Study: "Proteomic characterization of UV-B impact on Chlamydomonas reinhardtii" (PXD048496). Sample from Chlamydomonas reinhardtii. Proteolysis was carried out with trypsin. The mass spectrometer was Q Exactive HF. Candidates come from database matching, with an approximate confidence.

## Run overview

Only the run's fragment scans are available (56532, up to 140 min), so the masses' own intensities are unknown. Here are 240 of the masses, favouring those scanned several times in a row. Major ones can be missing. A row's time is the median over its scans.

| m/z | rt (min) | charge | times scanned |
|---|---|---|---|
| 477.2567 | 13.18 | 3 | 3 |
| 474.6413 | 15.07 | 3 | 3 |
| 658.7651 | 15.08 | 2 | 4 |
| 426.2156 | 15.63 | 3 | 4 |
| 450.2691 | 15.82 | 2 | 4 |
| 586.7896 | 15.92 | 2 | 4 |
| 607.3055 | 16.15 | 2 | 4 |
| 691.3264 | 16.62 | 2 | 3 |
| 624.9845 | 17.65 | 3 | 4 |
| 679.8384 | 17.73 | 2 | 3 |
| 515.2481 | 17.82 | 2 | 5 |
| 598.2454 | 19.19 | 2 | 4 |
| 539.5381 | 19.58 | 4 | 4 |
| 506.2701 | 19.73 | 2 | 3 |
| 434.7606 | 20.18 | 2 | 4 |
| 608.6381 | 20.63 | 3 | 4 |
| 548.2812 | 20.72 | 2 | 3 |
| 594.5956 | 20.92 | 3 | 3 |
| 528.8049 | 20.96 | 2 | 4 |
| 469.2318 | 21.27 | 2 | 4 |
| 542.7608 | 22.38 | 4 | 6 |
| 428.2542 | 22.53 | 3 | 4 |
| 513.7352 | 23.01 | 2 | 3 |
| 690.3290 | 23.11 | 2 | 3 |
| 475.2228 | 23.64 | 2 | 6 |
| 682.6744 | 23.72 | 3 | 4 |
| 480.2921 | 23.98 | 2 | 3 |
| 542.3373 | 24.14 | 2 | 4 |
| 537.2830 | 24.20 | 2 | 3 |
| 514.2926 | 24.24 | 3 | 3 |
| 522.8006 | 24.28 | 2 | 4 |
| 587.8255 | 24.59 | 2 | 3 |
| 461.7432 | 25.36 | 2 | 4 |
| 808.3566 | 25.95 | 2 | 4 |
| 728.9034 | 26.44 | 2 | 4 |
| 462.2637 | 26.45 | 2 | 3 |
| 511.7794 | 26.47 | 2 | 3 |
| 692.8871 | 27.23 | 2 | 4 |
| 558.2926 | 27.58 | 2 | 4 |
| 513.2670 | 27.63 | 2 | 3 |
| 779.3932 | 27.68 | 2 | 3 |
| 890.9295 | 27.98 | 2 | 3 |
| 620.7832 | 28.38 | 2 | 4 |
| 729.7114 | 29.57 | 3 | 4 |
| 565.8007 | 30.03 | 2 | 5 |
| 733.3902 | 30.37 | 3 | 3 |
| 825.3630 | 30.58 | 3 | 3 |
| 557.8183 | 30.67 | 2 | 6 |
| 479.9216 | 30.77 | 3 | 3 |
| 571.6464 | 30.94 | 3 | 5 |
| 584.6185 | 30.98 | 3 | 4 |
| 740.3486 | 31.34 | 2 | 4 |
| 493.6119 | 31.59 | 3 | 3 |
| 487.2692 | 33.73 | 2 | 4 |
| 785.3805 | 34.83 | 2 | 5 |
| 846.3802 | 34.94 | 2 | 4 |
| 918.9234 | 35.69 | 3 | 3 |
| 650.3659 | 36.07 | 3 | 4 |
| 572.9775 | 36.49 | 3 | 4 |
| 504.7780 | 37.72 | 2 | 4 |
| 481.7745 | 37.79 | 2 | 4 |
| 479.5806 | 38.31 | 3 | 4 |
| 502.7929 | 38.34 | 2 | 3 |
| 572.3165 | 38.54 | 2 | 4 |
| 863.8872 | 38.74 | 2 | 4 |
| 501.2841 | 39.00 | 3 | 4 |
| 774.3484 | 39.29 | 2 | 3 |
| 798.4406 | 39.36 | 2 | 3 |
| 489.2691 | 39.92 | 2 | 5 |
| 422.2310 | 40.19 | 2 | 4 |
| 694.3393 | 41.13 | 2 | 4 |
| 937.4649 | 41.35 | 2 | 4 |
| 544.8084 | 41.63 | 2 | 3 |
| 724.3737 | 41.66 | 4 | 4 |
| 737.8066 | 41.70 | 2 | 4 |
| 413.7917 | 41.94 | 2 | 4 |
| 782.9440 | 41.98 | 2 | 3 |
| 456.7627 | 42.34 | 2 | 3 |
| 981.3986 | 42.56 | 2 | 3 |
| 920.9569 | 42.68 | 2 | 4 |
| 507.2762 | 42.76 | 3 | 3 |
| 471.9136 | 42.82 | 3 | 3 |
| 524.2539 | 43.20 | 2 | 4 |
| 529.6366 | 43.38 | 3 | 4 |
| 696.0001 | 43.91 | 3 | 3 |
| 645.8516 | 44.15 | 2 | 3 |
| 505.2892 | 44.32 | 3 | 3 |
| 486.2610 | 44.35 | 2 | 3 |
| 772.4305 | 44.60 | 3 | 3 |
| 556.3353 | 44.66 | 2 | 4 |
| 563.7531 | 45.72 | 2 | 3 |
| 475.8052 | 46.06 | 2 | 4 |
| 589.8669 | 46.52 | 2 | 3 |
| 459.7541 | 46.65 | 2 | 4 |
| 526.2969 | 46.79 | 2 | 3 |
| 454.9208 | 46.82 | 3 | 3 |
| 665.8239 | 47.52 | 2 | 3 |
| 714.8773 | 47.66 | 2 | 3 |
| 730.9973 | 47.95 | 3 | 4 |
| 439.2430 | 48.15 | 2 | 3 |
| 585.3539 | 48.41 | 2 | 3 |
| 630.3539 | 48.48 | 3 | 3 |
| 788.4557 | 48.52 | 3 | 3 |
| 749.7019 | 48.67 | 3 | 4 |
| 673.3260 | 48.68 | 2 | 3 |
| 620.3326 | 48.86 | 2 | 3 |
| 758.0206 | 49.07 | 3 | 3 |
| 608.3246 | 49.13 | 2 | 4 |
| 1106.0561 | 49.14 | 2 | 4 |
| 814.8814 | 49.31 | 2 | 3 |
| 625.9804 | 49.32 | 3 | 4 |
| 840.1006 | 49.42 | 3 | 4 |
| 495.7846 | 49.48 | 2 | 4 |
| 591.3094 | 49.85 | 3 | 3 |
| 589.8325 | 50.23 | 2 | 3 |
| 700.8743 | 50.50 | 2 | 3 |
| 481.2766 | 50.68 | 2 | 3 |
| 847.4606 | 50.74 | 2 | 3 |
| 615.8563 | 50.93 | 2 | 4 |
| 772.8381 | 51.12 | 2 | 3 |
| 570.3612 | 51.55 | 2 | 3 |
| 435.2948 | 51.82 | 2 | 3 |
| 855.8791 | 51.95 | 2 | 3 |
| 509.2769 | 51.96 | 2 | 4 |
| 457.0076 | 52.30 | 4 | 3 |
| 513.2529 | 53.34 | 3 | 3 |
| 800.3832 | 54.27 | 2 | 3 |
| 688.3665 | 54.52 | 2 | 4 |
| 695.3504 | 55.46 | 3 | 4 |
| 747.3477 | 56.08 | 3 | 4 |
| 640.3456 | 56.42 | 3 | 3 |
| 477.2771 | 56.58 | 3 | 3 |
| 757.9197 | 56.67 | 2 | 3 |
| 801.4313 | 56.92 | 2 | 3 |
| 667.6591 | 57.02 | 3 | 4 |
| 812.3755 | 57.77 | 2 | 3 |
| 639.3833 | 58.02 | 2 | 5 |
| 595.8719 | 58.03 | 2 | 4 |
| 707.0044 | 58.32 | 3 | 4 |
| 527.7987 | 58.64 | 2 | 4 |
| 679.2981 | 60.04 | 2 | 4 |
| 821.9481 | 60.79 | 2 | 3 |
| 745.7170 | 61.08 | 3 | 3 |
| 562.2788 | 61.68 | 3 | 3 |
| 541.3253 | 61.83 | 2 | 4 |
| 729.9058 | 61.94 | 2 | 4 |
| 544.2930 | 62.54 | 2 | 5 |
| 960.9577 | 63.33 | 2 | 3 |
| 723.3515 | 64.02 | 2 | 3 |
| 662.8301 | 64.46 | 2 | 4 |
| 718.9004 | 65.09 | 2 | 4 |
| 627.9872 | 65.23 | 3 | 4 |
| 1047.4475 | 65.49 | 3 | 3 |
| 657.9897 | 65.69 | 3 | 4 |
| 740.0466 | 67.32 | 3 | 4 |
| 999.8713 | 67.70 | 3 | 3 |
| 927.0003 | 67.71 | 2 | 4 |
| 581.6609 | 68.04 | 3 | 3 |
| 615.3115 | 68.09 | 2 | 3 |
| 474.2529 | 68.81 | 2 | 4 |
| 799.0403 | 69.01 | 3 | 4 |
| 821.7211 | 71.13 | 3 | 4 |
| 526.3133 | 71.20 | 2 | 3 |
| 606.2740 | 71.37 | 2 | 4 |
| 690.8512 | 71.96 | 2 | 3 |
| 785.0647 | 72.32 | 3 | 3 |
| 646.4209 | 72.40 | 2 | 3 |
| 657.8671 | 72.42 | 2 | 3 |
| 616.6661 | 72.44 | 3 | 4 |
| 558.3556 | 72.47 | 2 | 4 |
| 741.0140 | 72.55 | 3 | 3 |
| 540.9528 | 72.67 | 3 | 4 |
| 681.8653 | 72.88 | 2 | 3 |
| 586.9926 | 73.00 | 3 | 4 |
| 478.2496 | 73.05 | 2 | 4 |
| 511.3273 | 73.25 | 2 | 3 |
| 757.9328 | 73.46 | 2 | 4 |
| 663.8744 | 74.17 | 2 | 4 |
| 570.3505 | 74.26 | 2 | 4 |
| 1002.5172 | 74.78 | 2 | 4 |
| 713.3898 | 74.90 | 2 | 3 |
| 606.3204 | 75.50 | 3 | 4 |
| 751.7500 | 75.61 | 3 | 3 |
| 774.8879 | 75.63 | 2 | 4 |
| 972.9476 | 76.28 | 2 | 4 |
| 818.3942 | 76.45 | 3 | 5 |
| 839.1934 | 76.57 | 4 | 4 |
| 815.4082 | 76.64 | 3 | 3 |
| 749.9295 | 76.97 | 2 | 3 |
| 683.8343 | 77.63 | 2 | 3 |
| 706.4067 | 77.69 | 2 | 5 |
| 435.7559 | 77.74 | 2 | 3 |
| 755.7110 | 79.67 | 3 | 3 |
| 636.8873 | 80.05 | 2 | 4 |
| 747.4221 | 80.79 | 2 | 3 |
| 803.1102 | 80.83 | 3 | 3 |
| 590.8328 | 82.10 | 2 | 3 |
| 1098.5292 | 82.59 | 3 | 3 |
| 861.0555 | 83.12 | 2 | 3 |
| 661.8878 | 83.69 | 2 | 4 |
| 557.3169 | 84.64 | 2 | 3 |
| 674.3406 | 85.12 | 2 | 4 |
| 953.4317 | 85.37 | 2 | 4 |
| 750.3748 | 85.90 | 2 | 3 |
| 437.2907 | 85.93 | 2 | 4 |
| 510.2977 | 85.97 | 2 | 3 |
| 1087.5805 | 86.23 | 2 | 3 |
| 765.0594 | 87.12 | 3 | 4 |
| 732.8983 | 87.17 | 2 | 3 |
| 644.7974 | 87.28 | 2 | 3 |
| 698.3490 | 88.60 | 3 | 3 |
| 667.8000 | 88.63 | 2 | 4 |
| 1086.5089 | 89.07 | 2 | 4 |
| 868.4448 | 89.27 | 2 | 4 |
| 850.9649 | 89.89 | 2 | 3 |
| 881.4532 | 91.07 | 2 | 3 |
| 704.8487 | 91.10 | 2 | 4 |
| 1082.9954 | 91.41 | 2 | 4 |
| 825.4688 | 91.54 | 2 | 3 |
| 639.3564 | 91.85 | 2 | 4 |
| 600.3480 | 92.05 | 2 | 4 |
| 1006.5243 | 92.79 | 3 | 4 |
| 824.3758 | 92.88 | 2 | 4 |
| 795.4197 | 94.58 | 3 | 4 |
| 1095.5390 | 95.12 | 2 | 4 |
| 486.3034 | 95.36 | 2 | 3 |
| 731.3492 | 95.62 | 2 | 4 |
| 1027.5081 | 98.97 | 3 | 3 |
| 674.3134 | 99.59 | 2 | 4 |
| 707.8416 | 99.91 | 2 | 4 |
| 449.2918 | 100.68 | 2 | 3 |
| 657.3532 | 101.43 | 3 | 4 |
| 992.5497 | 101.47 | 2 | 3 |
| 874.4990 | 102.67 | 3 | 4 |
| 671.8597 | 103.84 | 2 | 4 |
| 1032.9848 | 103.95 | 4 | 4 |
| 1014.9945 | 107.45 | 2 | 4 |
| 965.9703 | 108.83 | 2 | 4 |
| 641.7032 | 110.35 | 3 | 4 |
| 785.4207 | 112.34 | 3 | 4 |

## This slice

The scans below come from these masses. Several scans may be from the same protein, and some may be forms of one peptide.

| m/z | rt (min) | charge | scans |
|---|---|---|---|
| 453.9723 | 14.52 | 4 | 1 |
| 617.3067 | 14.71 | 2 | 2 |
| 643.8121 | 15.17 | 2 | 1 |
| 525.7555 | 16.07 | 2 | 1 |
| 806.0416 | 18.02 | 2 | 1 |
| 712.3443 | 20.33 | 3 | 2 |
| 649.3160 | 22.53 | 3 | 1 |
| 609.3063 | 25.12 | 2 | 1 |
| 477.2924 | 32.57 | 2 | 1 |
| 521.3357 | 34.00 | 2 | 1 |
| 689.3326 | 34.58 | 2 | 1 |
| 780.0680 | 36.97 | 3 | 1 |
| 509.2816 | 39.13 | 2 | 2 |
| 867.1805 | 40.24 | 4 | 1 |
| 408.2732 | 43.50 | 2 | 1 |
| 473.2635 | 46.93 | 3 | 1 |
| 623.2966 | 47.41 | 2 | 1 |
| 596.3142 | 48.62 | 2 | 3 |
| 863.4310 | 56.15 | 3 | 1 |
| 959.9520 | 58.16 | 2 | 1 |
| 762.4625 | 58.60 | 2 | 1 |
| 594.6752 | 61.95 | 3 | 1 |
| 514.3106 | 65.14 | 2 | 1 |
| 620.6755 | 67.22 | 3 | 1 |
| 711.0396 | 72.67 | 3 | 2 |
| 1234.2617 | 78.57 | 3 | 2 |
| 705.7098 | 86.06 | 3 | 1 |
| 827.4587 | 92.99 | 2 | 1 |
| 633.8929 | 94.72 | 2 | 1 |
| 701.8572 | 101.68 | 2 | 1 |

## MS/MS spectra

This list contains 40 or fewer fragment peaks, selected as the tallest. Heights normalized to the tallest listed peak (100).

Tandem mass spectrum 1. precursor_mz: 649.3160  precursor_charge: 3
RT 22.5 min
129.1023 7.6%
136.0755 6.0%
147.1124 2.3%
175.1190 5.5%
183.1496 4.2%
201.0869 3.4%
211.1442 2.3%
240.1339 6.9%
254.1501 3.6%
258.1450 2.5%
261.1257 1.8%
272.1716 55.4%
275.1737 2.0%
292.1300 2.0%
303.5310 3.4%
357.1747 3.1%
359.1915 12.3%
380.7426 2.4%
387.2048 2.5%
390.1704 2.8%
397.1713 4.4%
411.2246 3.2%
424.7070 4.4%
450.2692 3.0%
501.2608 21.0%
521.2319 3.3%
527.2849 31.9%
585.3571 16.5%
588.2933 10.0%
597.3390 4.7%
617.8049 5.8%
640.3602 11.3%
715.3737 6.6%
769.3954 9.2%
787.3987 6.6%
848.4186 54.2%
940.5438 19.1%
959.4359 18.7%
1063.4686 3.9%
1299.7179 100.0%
Peptide: [Gln->pyro-Glu]-QKPIFDM[Oxidation]KDESQIDPR
Est. probability: 99%
Assigned peaks: y1 = 175.1190 | b2 = 240.1339 | y2 = 272.1716 | QID internal = 357.1747 | b4 = 450.2692 | b5 = 597.3390 | y6 = 715.3737 | y8 = 959.4359

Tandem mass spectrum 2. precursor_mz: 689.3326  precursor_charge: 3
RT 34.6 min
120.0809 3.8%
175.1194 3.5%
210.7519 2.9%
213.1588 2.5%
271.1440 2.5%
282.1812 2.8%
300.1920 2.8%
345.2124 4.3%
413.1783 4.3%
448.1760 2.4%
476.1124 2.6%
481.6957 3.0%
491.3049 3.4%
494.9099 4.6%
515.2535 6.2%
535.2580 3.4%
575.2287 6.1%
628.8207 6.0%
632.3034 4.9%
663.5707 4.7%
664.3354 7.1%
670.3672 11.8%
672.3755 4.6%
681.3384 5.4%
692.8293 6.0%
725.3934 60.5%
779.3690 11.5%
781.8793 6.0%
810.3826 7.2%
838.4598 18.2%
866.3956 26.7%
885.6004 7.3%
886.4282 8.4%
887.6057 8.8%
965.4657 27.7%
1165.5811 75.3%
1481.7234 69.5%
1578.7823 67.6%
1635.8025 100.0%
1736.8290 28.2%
Peptide: [Gln->pyro-Glu]-QAFTGPPENVRDHVMAASR
Est. probability: 90%
Assigned peaks: imm. F = 120.0809 | y1 = 175.1194 | b4-H2O = 413.1783 | y5 = 535.2580 | y12^2 = 692.8293 | y8 = 886.4282 | y13 = 1481.7234 | y14 = 1578.7823 | y15 = 1635.8025 | y16 = 1736.8290

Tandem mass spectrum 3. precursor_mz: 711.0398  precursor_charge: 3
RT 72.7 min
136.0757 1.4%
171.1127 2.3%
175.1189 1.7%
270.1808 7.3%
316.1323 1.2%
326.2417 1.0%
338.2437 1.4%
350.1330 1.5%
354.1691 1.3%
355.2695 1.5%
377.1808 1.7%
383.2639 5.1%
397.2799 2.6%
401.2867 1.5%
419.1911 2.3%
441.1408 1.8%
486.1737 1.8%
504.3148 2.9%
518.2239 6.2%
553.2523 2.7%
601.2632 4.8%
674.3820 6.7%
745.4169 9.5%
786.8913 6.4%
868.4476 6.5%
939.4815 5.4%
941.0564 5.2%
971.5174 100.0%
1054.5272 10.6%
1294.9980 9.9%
Peptide: VAVLIPADYAM[Oxidation]PEAGSELLR
Est. probability: 90%
Assigned peaks: imm. Y = 136.0757 | b2 = 171.1127 | y1 = 175.1189 | b3 = 270.1808 | AM[Oxidation]P internal = 316.1323 | VLI internal = 326.2417 | ADY internal = 350.1330 | a4 = 355.2695 | b4 = 383.2639 | AVLI internal = 397.2799 | y3 = 401.2867 | PADYA internal = 518.2239 | y6 = 674.3820 | y7 = 745.4169 | y9 = 971.5174

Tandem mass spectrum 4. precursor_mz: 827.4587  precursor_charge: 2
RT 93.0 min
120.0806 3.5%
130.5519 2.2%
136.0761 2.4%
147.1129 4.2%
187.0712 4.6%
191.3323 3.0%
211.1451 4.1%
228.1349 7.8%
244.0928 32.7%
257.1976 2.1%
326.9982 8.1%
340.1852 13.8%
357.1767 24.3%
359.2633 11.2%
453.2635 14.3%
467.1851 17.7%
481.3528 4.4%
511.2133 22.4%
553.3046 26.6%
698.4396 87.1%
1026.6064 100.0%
Peptide: [Formyl]-TGGLGDVTGGLPIELVK
Est. probability: 40%
Assigned peaks: y1 = 147.1129 | b2 = 187.0712 | LP internal = 211.1451 | GGL internal = 228.1349 | b3 = 244.0928 | PIE internal = 340.1852 | b4 = 357.1767 | y3 = 359.2633 | b6-H2O = 511.2133 | y6 = 698.4396

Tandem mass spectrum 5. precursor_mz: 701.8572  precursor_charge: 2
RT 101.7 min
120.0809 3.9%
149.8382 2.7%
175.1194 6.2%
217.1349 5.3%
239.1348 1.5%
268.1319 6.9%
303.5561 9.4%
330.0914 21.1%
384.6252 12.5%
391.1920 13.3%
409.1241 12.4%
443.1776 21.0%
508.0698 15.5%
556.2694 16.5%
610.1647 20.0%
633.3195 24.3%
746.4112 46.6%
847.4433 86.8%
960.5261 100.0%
Peptide: [Formyl]-EGDILTLLESER
Est. probability: 85%
Assigned peaks: y1 = 175.1194 | b3 = 330.0914 | y3 = 391.1920 | b4 = 443.1776 | b5 = 556.2694 | y5 = 633.3195 | y6 = 746.4112 | y7 = 847.4433 | y8 = 960.5261

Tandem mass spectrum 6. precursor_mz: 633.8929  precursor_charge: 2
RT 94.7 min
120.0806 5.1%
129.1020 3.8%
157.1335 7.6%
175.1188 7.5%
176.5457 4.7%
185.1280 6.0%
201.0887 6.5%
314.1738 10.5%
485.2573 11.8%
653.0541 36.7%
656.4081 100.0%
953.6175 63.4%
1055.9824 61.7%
Peptide: ALEALLPLLTGR
Est. probability: 90%
Assigned peaks: a2 = 157.1335 | y1 = 175.1188 | b2 = 185.1280 | EA internal = 201.0887 | b3 = 314.1738 | y6 = 656.4081 | y9 = 953.6175

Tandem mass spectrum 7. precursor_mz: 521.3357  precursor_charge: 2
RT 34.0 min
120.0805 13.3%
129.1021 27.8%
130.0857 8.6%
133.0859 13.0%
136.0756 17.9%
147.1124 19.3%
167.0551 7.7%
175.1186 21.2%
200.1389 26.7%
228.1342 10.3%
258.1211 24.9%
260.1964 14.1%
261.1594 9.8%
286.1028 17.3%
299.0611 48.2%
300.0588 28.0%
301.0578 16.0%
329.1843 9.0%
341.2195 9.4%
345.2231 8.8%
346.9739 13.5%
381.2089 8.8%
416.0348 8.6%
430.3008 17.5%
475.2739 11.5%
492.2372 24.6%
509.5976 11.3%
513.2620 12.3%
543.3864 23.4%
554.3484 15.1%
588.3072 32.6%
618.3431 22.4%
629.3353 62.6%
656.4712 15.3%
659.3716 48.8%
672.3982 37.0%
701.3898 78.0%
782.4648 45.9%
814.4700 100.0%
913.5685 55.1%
Peptide: KEQLLGLLK
Est. probability: 99%
Assigned peaks: y1-H2O = 129.1021 | y1-NH3 = 130.0857 | y1 = 147.1124 | y2 = 260.1964 | y4 = 430.3008 | y5 = 543.3864 | y6 = 656.4712 | y8 = 913.5685

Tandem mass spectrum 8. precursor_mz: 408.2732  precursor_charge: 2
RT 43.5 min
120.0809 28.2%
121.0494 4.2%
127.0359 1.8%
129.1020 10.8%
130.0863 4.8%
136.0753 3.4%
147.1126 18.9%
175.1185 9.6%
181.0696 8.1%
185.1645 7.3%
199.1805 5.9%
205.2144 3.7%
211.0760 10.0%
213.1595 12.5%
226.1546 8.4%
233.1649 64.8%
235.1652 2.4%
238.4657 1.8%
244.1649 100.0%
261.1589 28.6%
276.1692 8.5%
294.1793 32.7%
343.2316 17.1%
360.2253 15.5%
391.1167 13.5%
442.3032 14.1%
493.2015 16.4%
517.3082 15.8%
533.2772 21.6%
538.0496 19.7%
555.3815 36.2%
Peptide: LFIVVPK
Est. probability: 99%
Assigned peaks: imm. F = 120.0809 | y1-H2O = 129.1020 | y1-NH3 = 130.0863 | y1 = 147.1126 | IV-CO internal = 185.1645 | IV internal = 213.1595 | y2-H2O = 226.1546 | a2 = 233.1649 | y2 = 244.1649 | b2 = 261.1589 | y3 = 343.2316 | FIV internal = 360.2253 | y4 = 442.3032 | y5 = 555.3815

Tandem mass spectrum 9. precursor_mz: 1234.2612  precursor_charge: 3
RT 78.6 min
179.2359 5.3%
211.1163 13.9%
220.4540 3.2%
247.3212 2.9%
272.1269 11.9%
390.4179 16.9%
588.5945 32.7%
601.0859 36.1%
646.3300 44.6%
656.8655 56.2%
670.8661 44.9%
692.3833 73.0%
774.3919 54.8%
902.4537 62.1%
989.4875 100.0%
Peptide: KLTIAQQSASAAAAAAAEAAEAEAEGAEESGAGAGEEIAK
Est. probability: 60%
Assigned peaks: y6 = 646.3300 | b14^2 = 656.8655 | b15^2 = 692.3833 | y8 = 774.3919 | y10 = 902.4537 | y11 = 989.4875

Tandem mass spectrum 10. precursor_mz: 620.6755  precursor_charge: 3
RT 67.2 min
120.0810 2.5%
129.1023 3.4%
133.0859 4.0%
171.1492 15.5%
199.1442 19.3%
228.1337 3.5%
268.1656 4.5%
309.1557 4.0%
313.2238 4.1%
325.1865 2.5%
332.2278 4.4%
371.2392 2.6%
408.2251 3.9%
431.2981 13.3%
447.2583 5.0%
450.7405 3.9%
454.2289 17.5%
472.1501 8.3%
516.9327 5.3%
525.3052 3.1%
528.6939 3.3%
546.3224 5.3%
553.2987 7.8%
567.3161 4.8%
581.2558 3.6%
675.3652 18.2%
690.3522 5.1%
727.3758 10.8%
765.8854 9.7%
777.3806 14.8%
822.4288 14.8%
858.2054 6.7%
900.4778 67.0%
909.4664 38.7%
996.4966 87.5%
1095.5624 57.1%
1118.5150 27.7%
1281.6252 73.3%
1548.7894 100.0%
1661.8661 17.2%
Peptide: VVLPGLGEVSSFEDVGKK
Est. probability: 99%
Assigned peaks: imm. F = 120.0810 | y1-H2O = 129.1023 | a2 = 171.1492 | b2 = 199.1442 | GLG internal = 228.1337 | LPG internal = 268.1656 | PGLG internal = 325.1865 | y3 = 332.2278 | y4 = 431.2981 | PGLGE internal = 454.2289 | y15^3 = 516.9327 | y5 = 546.3224 | PGLGEV internal = 553.2987 | y6 = 675.3652 | y15-H2O^2 = 765.8854 | y7 = 822.4288 | y8 = 909.4664 | y9 = 996.4966 | y10 = 1095.5624 | y12 = 1281.6252 | y15 = 1548.7894 | y16 = 1661.8661

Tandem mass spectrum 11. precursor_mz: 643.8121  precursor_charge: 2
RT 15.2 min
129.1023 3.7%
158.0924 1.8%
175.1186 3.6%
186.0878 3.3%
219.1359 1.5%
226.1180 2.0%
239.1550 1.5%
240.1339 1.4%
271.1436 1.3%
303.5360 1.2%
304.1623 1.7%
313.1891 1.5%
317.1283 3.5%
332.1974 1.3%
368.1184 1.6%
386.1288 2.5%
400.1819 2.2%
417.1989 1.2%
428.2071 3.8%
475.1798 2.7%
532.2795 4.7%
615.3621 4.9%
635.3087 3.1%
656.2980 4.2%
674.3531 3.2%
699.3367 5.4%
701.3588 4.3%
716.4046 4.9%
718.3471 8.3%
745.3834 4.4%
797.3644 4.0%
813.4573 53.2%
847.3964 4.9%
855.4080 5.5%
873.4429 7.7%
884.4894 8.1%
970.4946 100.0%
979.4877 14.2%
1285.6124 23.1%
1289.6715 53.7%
Peptide: NAMPGAAAAVEER
Est. probability: 99%
Assigned peaks: a2 = 158.0924 | y1 = 175.1186 | b2 = 186.0878 | PGA internal = 226.1180 | y2 = 304.1623 | AAAV internal = 313.1891 | b3 = 317.1283 | y4 = 532.2795 | parent-NH3^2 = 635.3087 | y6 = 674.3531 | y7 = 745.3834 | y9 = 873.4429 | y10 = 970.4946

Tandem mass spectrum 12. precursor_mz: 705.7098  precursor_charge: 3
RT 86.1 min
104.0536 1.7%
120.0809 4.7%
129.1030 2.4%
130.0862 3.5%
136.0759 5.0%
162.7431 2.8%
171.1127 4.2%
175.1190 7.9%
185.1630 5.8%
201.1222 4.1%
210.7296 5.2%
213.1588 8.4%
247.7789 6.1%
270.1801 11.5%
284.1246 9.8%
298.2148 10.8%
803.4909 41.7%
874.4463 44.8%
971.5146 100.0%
Against scan 3, the neutral mass is about 15.99 Da lighter. Recurring here: scan 3's b2, b3, y1 and y9.
Peptide: VAVLIPADYAMPEAGSELLR
Est. probability: 90%
Assigned peaks: imm. M = 104.0536 | imm. Y = 136.0759 | b2 = 171.1127 | y1 = 175.1190 | VL-CO internal = 185.1630 | VL internal = 213.1588 | b3 = 270.1801 | PAD internal = 284.1246 | y9 = 971.5146

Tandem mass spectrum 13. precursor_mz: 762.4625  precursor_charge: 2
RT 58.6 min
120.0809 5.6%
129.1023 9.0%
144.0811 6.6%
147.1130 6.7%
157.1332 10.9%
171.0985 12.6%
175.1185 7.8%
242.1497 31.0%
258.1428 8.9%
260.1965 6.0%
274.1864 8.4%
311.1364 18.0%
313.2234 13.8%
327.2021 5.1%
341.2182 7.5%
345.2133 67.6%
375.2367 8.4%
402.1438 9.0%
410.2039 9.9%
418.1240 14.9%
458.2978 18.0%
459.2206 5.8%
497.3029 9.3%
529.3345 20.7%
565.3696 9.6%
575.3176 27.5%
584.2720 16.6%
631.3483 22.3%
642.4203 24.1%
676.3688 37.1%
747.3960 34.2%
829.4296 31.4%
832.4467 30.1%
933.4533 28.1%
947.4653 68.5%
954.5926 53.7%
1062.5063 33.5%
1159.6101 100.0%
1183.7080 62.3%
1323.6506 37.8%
Peptide: ALGVTQAQLLALPTK
Est. probability: 99%
Assigned peaks: y1-H2O = 129.1023 | y1 = 147.1130 | a2 = 157.1332 | b3 = 242.1497 | GVT internal = 258.1428 | a4 = 313.2234 | y3-H2O = 327.2021 | b4 = 341.2182 | y3 = 345.2133 | y4 = 458.2978 | y5 = 529.3345 | y6 = 642.4203 | y9 = 954.5926 | y11 = 1183.7080

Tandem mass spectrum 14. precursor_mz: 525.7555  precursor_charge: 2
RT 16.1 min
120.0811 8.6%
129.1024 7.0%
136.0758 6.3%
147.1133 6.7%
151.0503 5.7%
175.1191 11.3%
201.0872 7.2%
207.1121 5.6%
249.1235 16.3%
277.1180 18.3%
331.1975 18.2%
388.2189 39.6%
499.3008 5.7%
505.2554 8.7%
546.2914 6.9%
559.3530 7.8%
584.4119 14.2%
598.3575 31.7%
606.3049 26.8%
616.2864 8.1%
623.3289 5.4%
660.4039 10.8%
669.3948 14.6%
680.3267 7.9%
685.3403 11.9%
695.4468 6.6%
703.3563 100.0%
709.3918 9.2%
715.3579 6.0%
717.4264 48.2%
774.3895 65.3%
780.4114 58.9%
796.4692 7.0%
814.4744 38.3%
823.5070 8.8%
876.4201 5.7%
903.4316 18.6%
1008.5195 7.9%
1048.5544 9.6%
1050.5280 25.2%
Peptide: FEAPTAQMR
Est. probability: 99%
Assigned peaks: imm. F = 120.0811 | y1 = 175.1191 | a2 = 249.1235 | b2 = 277.1180 | y4 = 505.2554 | y5 = 606.3049 | y6-H2O = 685.3403 | y6 = 703.3563 | y7 = 774.3895 | y8 = 903.4316

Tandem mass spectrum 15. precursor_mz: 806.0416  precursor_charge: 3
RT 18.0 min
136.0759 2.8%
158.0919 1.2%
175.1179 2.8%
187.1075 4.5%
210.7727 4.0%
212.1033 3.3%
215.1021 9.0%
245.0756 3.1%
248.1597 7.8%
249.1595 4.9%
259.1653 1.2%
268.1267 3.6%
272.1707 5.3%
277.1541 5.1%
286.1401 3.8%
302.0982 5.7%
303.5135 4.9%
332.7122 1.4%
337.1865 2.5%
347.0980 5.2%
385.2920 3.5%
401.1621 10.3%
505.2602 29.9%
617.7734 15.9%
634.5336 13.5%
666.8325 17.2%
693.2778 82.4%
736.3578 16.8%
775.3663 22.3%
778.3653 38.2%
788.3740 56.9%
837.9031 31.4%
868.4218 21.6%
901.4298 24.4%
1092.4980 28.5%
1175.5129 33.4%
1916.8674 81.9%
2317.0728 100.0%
Peptide: VDEGVDQLEERTEQPADGAETK
Est. probability: 90%
Assigned peaks: a2 = 187.1075 | b2 = 215.1021 | DE internal = 245.0756 | y2 = 248.1597 | EGV-H2O internal = 268.1267 | EGV internal = 286.1401 | DEG internal = 302.0982 | b4 = 401.1621 | y5 = 505.2602 | y8 = 788.3740 | y16^2 = 901.4298 | y20-H2O^2 = 1092.4980 | y17 = 1916.8674

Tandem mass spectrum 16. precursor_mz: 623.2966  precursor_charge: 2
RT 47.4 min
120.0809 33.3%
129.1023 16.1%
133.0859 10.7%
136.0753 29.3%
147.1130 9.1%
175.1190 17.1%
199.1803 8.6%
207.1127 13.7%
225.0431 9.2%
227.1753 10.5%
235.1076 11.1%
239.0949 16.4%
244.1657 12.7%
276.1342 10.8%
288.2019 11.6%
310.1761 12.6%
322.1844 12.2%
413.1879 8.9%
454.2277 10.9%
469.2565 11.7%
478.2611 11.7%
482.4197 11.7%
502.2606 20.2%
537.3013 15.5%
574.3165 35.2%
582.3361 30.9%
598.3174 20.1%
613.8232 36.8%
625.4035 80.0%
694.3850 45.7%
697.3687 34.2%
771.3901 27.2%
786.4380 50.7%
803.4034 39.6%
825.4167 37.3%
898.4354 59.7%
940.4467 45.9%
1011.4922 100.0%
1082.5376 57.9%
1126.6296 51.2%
Peptide: YAADQDLFFR
Est. probability: 99%
Assigned peaks: imm. F = 120.0809 | imm. Y = 136.0753 | y1 = 175.1190 | a2 = 207.1127 | b2 = 235.1076 | y2 = 322.1844 | y3 = 469.2565 | y4 = 582.3361 | y5 = 697.3687 | y6 = 825.4167 | y7 = 940.4467 | y8 = 1011.4922 | y9 = 1082.5376

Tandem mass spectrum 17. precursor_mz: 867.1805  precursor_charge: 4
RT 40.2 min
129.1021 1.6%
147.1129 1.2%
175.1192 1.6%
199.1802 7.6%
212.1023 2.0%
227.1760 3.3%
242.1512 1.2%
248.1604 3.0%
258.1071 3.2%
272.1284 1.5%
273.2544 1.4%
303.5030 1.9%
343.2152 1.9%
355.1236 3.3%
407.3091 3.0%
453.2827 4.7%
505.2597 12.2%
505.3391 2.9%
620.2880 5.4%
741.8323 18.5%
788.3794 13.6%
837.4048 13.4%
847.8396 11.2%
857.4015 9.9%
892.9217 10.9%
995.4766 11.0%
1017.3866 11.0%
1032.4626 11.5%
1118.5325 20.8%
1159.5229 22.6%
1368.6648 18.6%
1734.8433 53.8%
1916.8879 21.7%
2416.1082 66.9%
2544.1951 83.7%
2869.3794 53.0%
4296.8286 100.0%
Compared with scan 15, this peptide measures about 1049.59 Da heavier. Shared peaks include that scan's y2, y5, y8 and y17.
Peptide: ILQENPNLKVDEGVDQLEERTEQPADGAETK
Est. probability: 90%
Assigned peaks: y1-H2O = 129.1021 | y1 = 147.1129 | a2 = 199.1802 | b2 = 227.1760 | y2 = 248.1604 | GAE internal = 258.1071 | PNLK internal = 453.2827 | y5 = 505.2597 | y6 = 620.2880 | y8 = 788.3794 | y15^2 = 837.4048 | y16-NH3^2 = 892.9217 | y17 = 1916.8879 | y22 = 2416.1082 | y23 = 2544.1951

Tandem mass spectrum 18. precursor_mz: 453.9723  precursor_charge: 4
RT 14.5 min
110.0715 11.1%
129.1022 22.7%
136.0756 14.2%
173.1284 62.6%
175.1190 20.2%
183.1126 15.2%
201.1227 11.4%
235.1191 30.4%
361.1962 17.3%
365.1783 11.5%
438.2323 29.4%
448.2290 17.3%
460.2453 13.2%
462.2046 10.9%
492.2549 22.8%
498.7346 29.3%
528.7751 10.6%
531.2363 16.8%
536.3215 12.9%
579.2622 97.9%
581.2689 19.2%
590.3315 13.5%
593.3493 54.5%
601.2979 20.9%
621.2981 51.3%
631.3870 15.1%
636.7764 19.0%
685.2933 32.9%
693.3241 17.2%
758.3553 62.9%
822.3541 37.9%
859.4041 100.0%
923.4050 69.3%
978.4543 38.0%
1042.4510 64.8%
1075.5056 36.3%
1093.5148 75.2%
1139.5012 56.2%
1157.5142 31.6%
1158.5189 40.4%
Peptide: SLQVIDPHTHEYM[Oxidation]AR
Est. probability: 99%
Assigned peaks: imm. H = 110.0715 | imm. Y = 136.0756 | a2 = 173.1284 | y1 = 175.1190 | b2-H2O = 183.1126 | b2 = 201.1227 | PH internal = 235.1191 | y7^2 = 462.2046 | y4-CH4SO = 492.2549 | y9^2 = 579.2622 | y5-CH4SO = 621.2981 | y10^2 = 636.7764 | y5 = 685.2933 | y11^2 = 693.3241 | y6-CH4SO = 758.3553 | y6 = 822.3541 | y7-CH4SO = 859.4041 | y7 = 923.4050 | y8-H2O = 1042.4510 | y9-CH4SO = 1093.5148 | y9-H2O = 1139.5012 | y9 = 1157.5142 | y9 M+1 = 1158.5189

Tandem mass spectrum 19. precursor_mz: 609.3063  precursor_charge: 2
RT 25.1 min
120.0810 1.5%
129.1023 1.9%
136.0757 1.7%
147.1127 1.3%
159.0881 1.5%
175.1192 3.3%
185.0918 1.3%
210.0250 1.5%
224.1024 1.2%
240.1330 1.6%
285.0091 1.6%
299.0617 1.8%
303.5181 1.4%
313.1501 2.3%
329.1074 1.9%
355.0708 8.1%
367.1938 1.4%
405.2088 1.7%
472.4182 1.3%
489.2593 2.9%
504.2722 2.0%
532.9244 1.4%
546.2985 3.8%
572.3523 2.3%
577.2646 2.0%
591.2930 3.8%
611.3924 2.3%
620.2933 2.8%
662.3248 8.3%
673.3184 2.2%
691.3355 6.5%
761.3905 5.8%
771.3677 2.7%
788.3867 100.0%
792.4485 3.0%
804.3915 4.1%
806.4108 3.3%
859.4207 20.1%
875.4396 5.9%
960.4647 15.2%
Peptide: VGTTAPAMGAWR
Est. probability: 99%
Assigned peaks: a2 = 129.1023 | y1 = 175.1192 | b3-H2O = 240.1330 | y4 = 489.2593 | y5 = 620.2933 | y6 = 691.3355 | y7-NH3 = 771.3677 | y7 = 788.3867 | y8 = 859.4207 | y9 = 960.4647

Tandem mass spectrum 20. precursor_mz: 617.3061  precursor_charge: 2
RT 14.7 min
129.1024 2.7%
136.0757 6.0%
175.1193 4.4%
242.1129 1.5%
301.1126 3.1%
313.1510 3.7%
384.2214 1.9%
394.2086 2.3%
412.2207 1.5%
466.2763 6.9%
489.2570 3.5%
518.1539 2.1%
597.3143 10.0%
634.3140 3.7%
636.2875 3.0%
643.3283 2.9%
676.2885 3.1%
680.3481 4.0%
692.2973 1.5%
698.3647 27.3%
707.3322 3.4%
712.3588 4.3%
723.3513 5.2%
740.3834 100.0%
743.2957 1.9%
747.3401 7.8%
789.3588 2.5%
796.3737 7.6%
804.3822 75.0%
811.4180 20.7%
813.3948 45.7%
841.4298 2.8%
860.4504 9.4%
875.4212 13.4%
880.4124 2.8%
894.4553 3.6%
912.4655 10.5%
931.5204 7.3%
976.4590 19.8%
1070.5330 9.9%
Relative to scan 19, the neutral mass is about 16.00 Da heavier. Recurring here: scan 19's y1 and y4. Shifted by that mass: that scan's y5 to 636.2875, y6 to 707.3322, y7 to 804.3822, y8 to 875.4212, y9 to 976.4590.
Peptide: VGTTAPAM[Oxidation]GAWR
Est. probability: 99%
Assigned peaks: a2 = 129.1024 | y1 = 175.1193 | b5-H2O = 412.2207 | y4 = 489.2570 | y5 = 636.2875 | y6-CH4SO = 643.3283 | y6 = 707.3322 | y7-CH4SO = 740.3834 | y7 = 804.3822 | y8-CH4SO = 811.4180 | y8 = 875.4212 | y9-CH4SO = 912.4655 | y9 = 976.4590 | y11-CH4SO = 1070.5330

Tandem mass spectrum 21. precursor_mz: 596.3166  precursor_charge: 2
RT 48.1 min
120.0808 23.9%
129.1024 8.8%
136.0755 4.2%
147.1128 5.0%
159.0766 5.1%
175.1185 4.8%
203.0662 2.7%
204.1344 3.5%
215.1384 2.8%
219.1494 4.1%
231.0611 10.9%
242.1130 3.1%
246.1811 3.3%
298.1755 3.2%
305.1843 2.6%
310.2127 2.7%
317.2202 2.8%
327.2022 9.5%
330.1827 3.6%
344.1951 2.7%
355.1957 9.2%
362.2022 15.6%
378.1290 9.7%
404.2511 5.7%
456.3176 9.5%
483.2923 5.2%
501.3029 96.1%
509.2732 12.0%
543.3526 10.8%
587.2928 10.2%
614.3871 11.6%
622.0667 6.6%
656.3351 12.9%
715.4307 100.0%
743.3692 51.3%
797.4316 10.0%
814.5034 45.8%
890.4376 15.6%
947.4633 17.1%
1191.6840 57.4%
Peptide: DDFVTLPSGIK
Est. probability: 99%
Assigned peaks: imm. F = 120.0808 | y1-H2O = 129.1024 | y1 = 147.1128 | a2 = 203.0662 | TL internal = 215.1384 | b2 = 231.0611 | PSG internal = 242.1130 | LPS internal = 298.1755 | y3 = 317.2202 | LPSG internal = 355.1957 | b3 = 378.1290 | y4 = 404.2511 | y5-H2O = 483.2923 | y5 = 501.3029 | y6 = 614.3871 | y7 = 715.4307 | y8 = 814.5034

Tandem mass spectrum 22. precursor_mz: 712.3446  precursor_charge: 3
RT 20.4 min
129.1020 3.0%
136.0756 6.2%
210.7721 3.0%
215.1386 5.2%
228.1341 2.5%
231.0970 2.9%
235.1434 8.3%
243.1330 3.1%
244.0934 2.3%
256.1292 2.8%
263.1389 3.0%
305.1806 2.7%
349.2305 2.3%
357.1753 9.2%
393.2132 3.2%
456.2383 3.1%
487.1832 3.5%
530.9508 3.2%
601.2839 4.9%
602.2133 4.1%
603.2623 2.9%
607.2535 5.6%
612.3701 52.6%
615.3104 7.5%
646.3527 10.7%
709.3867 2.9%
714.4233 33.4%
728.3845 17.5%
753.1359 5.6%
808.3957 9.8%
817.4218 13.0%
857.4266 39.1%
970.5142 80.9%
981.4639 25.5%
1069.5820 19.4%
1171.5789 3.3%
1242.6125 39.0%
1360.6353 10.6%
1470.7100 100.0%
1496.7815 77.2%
Peptide: VYTEATPMEEDEKPPLTGK
Est. probability: 90%
Assigned peaks: y1-H2O = 129.1020 | imm. Y = 136.0756 | a2 = 235.1434 | b2 = 263.1389 | y3 = 305.1806 | PMEE internal = 487.1832 | PMEED internal = 602.2133 | y6 = 612.3701 | y11 = 1242.6125 | y13 = 1470.7100

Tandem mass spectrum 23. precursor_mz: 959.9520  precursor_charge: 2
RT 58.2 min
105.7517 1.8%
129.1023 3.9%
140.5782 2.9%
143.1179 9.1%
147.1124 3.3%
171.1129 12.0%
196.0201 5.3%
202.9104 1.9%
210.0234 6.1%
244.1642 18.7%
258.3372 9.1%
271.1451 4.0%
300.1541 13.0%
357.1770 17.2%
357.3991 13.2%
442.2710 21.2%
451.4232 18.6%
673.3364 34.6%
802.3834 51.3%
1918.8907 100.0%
Peptide: GIEGIVN[Deamidated]GM[Oxidation]DIEEWNPK selected as M+1
Est. probability: 80%
Assigned peaks: y1-H2O = 129.1023 | a2 = 143.1179 | y1 = 147.1124 | b2 = 171.1129 | y2 = 244.1642 | b3 = 300.1541 | b4 = 357.1770 | y5 = 673.3364 | y6 = 802.3834

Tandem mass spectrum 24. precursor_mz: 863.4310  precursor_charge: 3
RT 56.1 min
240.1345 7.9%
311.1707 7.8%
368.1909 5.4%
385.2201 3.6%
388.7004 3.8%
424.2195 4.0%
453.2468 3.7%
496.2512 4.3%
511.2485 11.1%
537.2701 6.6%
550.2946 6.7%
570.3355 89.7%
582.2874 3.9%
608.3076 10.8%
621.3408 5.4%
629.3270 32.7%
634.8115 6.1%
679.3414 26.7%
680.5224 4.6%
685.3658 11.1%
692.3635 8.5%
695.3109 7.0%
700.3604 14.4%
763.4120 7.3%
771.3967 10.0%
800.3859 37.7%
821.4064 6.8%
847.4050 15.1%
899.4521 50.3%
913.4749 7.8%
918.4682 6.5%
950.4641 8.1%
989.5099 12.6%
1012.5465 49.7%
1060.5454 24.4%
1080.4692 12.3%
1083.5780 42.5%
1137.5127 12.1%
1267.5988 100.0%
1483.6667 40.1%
Peptide: AAGAYGC[Carbamidomethyl]TISGAGPTAVAIVDDPAVGAR
Est. probability: 90%
Assigned peaks: y4-NH3 = 385.2201 | y6 = 570.3355 | y7 = 685.3658 | y8 = 800.3859 | y9 = 899.4521 | y10 = 1012.5465 | b12 = 1080.4692 | y11 = 1083.5780 | b13 = 1137.5127

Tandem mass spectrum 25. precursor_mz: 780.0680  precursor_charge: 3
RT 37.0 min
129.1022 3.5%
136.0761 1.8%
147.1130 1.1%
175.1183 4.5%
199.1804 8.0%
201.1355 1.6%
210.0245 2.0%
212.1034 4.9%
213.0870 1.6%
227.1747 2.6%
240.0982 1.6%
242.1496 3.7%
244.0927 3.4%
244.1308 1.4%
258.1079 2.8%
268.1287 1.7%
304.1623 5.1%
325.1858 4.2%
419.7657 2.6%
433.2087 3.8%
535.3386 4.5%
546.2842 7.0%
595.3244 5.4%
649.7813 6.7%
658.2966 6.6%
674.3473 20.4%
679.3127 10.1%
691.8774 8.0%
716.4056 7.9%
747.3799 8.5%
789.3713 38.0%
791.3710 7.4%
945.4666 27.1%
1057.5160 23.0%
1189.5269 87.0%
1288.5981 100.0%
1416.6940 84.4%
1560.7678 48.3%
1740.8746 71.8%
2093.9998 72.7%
Compared with scan 17, this peptide measures about 1127.51 Da lighter. Shared peaks include scan 17's b2. Shifted by that mass: that scan's y17 to 789.3713 (y6 here), y22 to 1288.5981 (y11 here), y23 to 1416.6940 (y12 here).
Peptide: ILQENPNLKVDEGVDQLEER
Est. probability: 99%
Assigned peaks: y1 = 175.1183 | a2 = 199.1804 | NP internal = 212.1034 | b2 = 227.1747 | QE-H2O internal = 240.0982 | LQ internal = 242.1496 | EN internal = 244.0927 | QE internal = 258.1079 | y2 = 304.1623 | PNL internal = 325.1858 | y3 = 433.2087 | y4 = 546.2842 | y5 = 674.3473 | y6 = 789.3713 | y8 = 945.4666 | y10 = 1189.5269 | y11 = 1288.5981 | y12 = 1416.6940 | y15 = 1740.8746 | y18-H2O = 2093.9998

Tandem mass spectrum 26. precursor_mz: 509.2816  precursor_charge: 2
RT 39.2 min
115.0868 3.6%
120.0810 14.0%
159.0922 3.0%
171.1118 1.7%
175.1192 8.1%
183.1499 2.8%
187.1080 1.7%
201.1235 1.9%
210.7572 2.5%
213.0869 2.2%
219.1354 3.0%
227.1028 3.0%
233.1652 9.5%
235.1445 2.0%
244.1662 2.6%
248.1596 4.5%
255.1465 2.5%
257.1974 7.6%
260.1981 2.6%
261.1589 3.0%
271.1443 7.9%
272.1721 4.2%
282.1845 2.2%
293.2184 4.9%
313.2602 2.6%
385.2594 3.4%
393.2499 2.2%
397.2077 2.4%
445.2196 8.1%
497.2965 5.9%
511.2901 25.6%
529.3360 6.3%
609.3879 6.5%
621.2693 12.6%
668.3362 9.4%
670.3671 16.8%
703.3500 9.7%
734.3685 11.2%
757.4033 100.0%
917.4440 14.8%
Peptide: FLSGPMLPR
Est. probability: 99%
Assigned peaks: imm. F = 120.0810 | y1 = 175.1192 | LS internal = 201.1235 | a2 = 233.1652 | y2-NH3 = 255.1465 | b2 = 261.1589 | y2 = 272.1721 | y3 = 385.2594 | y6 = 670.3671 | y7 = 757.4033

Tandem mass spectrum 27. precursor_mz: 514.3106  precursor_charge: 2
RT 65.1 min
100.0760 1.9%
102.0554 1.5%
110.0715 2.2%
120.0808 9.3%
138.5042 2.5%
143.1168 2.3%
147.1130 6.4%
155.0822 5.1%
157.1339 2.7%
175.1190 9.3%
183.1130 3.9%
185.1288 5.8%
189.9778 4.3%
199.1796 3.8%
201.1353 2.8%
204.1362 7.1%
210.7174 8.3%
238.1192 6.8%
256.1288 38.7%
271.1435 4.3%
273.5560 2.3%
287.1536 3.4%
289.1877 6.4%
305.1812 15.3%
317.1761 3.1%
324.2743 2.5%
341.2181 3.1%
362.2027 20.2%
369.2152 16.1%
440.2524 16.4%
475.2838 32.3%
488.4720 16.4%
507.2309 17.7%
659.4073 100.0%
Peptide: [Formyl]-VQIAILGTGK
Est. probability: 90%
Assigned peaks: a1 = 100.0760 | y1 = 147.1130 | IA-CO internal = 157.1339 | IA internal = 185.1288 | y2 = 204.1362 | b2-H2O = 238.1192 | b2 = 256.1288 | y3 = 305.1812 | a3 = 341.2181 | y4 = 362.2027 | b3 = 369.2152 | b4 = 440.2524 | y5 = 475.2838 | y7 = 659.4073

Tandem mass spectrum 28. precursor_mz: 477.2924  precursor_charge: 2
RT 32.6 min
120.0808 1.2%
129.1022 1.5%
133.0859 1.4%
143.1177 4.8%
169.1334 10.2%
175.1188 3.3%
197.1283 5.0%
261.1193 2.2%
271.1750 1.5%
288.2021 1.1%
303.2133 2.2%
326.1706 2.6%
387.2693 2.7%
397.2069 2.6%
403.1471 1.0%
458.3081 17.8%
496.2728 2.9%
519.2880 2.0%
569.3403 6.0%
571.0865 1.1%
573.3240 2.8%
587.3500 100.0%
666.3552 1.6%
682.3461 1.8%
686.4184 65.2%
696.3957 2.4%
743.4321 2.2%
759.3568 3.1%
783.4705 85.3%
Peptide: GIPVEAVIR
Est. probability: 99%
Assigned peaks: a2 = 143.1177 | PV-CO internal = 169.1334 | y1 = 175.1188 | PV internal = 197.1283 | y2-NH3 = 271.1750 | y2 = 288.2021 | PVE internal = 326.1706 | y3 = 387.2693 | PVEA internal = 397.2069 | y4 = 458.3081 | b5 = 496.2728 | y5-H2O = 569.3403 | y5 = 587.3500 | y6 = 686.4184 | y7 = 783.4705

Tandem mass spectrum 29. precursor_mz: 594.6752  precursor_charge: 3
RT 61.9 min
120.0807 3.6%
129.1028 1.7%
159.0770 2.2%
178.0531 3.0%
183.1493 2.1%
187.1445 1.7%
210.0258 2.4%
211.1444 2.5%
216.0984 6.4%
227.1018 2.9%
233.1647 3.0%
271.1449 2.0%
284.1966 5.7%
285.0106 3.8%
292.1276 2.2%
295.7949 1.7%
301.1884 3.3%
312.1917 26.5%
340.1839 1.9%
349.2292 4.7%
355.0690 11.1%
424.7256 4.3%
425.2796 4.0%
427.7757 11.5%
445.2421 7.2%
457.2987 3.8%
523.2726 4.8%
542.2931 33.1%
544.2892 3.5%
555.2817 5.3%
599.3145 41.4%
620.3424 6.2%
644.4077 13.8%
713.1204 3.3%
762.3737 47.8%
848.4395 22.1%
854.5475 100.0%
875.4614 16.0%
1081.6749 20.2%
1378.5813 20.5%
Peptide: TGGLGDVTGGLPIELVKR
Est. probability: 90%
Assigned peaks: b2 = 159.0770 | b3 = 216.0984 | y7^2 = 427.7757 | y5 = 644.4077 | y7 = 854.5475 | y10 = 1081.6749

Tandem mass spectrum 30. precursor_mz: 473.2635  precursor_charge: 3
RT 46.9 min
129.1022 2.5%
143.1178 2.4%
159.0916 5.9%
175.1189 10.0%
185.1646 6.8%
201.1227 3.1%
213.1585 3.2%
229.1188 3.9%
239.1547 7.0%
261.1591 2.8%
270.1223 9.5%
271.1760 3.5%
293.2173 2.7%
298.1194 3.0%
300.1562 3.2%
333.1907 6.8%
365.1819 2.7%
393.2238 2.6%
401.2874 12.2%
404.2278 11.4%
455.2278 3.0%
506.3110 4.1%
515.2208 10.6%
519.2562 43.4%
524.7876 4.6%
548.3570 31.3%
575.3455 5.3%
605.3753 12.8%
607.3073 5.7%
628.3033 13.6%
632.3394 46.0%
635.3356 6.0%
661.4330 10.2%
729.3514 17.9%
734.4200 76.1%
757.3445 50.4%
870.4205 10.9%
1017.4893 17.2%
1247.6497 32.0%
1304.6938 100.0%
Peptide: IGERGDELFLIR
Est. probability: 99%
Assigned peaks: a2 = 143.1178 | y1 = 175.1189 | LF internal = 261.1591 | y2-NH3 = 271.1760 | b3 = 300.1562 | y3 = 401.2874 | y4 = 548.3570 | b6 = 628.3033 | y5 = 661.4330 | a7 = 729.3514 | b7 = 757.3445 | b8 = 870.4205 | b9 = 1017.4893 | y10 = 1247.6497 | y11 = 1304.6938

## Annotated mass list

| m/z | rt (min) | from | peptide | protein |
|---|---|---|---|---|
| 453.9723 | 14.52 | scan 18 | SLQVIDPHTHEYM[Oxidation]AR | Eukaryotic translation initiation factor 3 subunit C (A0A2K3DTD5) |
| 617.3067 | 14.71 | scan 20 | VGTTAPAM[Oxidation]GAWR | Starch synthase, chloroplastic/amyloplastic (A0A2K3CQC6) |
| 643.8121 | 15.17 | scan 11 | NAMPGAAAAVEER | CPKG1 |
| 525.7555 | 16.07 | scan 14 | FEAPTAQMR | Homoserine kinase (A8I826) |
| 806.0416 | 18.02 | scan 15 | VDEGVDQLEERTEQPADGAETK | Eukaryotic translation initiation factor 3 subunit C (A0A2K3DTD5) |
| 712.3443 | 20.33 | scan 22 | VYTEATPMEEDEKPPLTGK | Starch synthase, chloroplastic/amyloplastic (A0A2K3CQC6) |
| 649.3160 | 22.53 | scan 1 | [Gln->pyro-Glu]-QKPIFDM[Oxidation]KDESQIDPR | Succinate--CoA ligase [ADP-forming] subunit beta, mitochondrial (A8IQ05) |
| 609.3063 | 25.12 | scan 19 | VGTTAPAMGAWR | Starch synthase, chloroplastic/amyloplastic (A0A2K3CQC6) |
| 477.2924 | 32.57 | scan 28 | GIPVEAVIR | 3-oxoacyl-[acyl-carrier-protein] reductase (A8JDL8) |
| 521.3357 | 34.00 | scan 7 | KEQLLGLLK | Eukaryotic translation initiation factor 3 subunit C (A0A2K3DTD5) |
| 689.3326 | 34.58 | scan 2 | [Gln->pyro-Glu]-QAFTGPPENVRDHVMAASR | Eukaryotic translation initiation factor 3 subunit C (A0A2K3DTD5) |
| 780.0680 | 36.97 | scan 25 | ILQENPNLKVDEGVDQLEER | Eukaryotic translation initiation factor 3 subunit C (A0A2K3DTD5) |
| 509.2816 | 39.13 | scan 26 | FLSGPMLPR | Eukaryotic translation initiation factor 3 subunit C (A0A2K3DTD5) |
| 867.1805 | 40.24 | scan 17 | ILQENPNLKVDEGVDQLEERTEQPADGAETK | Eukaryotic translation initiation factor 3 subunit C (A0A2K3DTD5) |
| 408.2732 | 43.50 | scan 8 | LFIVVPK | RRM domain-containing protein (A0A2K3D6P2) |
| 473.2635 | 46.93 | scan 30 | IGERGDELFLIR | CPKG1 |
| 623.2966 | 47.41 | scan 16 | YAADQDLFFR | L-ascorbate peroxidase (A0A2K3DPX4) |
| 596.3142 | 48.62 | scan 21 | DDFVTLPSGIK | peptidylprolyl isomerase (A0A2K3E1T2) |
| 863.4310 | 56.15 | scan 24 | AAGAYGC[Carbamidomethyl]TISGAGPTAVAIVDDPAVGAR | Homoserine kinase (A8I826) |
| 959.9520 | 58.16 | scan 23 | GIEGIVN[Deamidated]GM[Oxidation]DIEEWNPK selected as M+1 (uncertain) | Starch synthase, chloroplastic/amyloplastic (A0A2K3CQC6), if the peptide is right |
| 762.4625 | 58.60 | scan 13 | ALGVTQAQLLALPTK | FAS1 domain-containing protein (A0A2K3DP33) |
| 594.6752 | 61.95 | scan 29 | TGGLGDVTGGLPIELVKR | Starch synthase, chloroplastic/amyloplastic (A0A2K3CQC6) |
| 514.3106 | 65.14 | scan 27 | [Formyl]-VQIAILGTGK | Starch synthase, chloroplastic/amyloplastic (A0A2K3CQC6) |
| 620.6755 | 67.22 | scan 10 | VVLPGLGEVSSFEDVGKK | Uncharacterized protein (A8JH77) |
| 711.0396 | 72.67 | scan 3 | VAVLIPADYAM[Oxidation]PEAGSELLR | Eukaryotic translation initiation factor 3 subunit C (A0A2K3DTD5) |
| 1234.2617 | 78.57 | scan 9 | KLTIAQQSASAAAAAAAEAAEAEAEGAEESGAGAGEEIAK (uncertain) | Eukaryotic translation initiation factor 3 subunit C (A0A2K3DTD5), if the peptide is right |
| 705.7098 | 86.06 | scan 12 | VAVLIPADYAMPEAGSELLR | Eukaryotic translation initiation factor 3 subunit C (A0A2K3DTD5) |
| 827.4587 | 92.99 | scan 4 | [Formyl]-TGGLGDVTGGLPIELVK (only a guess) | Starch synthase, chloroplastic/amyloplastic (A0A2K3CQC6), if the peptide is right |
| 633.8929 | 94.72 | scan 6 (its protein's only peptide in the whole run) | ALEALLPLLTGR | HECT-type E3 ubiquitin transferase (A0A2K3E5J0) (rests on one peptide) |
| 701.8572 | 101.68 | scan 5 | [Formyl]-EGDILTLLESER | 40S ribosomal protein S28 (A0A2K3D2K9) |

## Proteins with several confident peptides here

- Scans 2, 3, 7, 12, 15, 17, 18, 25 and 26: 8 peptides of Eukaryotic translation initiation factor 3 subunit C (CHLRE_04g217550v5, A0A2K3DTD5). These scans cover residues 127-135, 326-356, 375-389, 480-499, 673-691 and 717-725 of its 1198 residues. Scan 9 may belong here too.
- Scans 11 and 30: 2 peptides of cGMP-dependent protein kinase (CPKG1, Q695H0). These scans cover residues 332-343 and 681-693 of its 1027 residues.
- Scans 14 and 24: 2 peptides of Homoserine kinase (CHLRE_02g082250v5, A8I826). These scans cover residues 226-234 and 298-325 of its 358 residues.
- Scans 19, 20, 22, 27 and 29: 4 peptides of Starch synthase, chloroplastic/amyloplastic (CHLRE_17g721500v5, A0A2K3CQC6). These scans cover residues 92-109, 281-299, 430-439 and 636-647 of its 726 residues. Scans 4 and 23 may belong here too.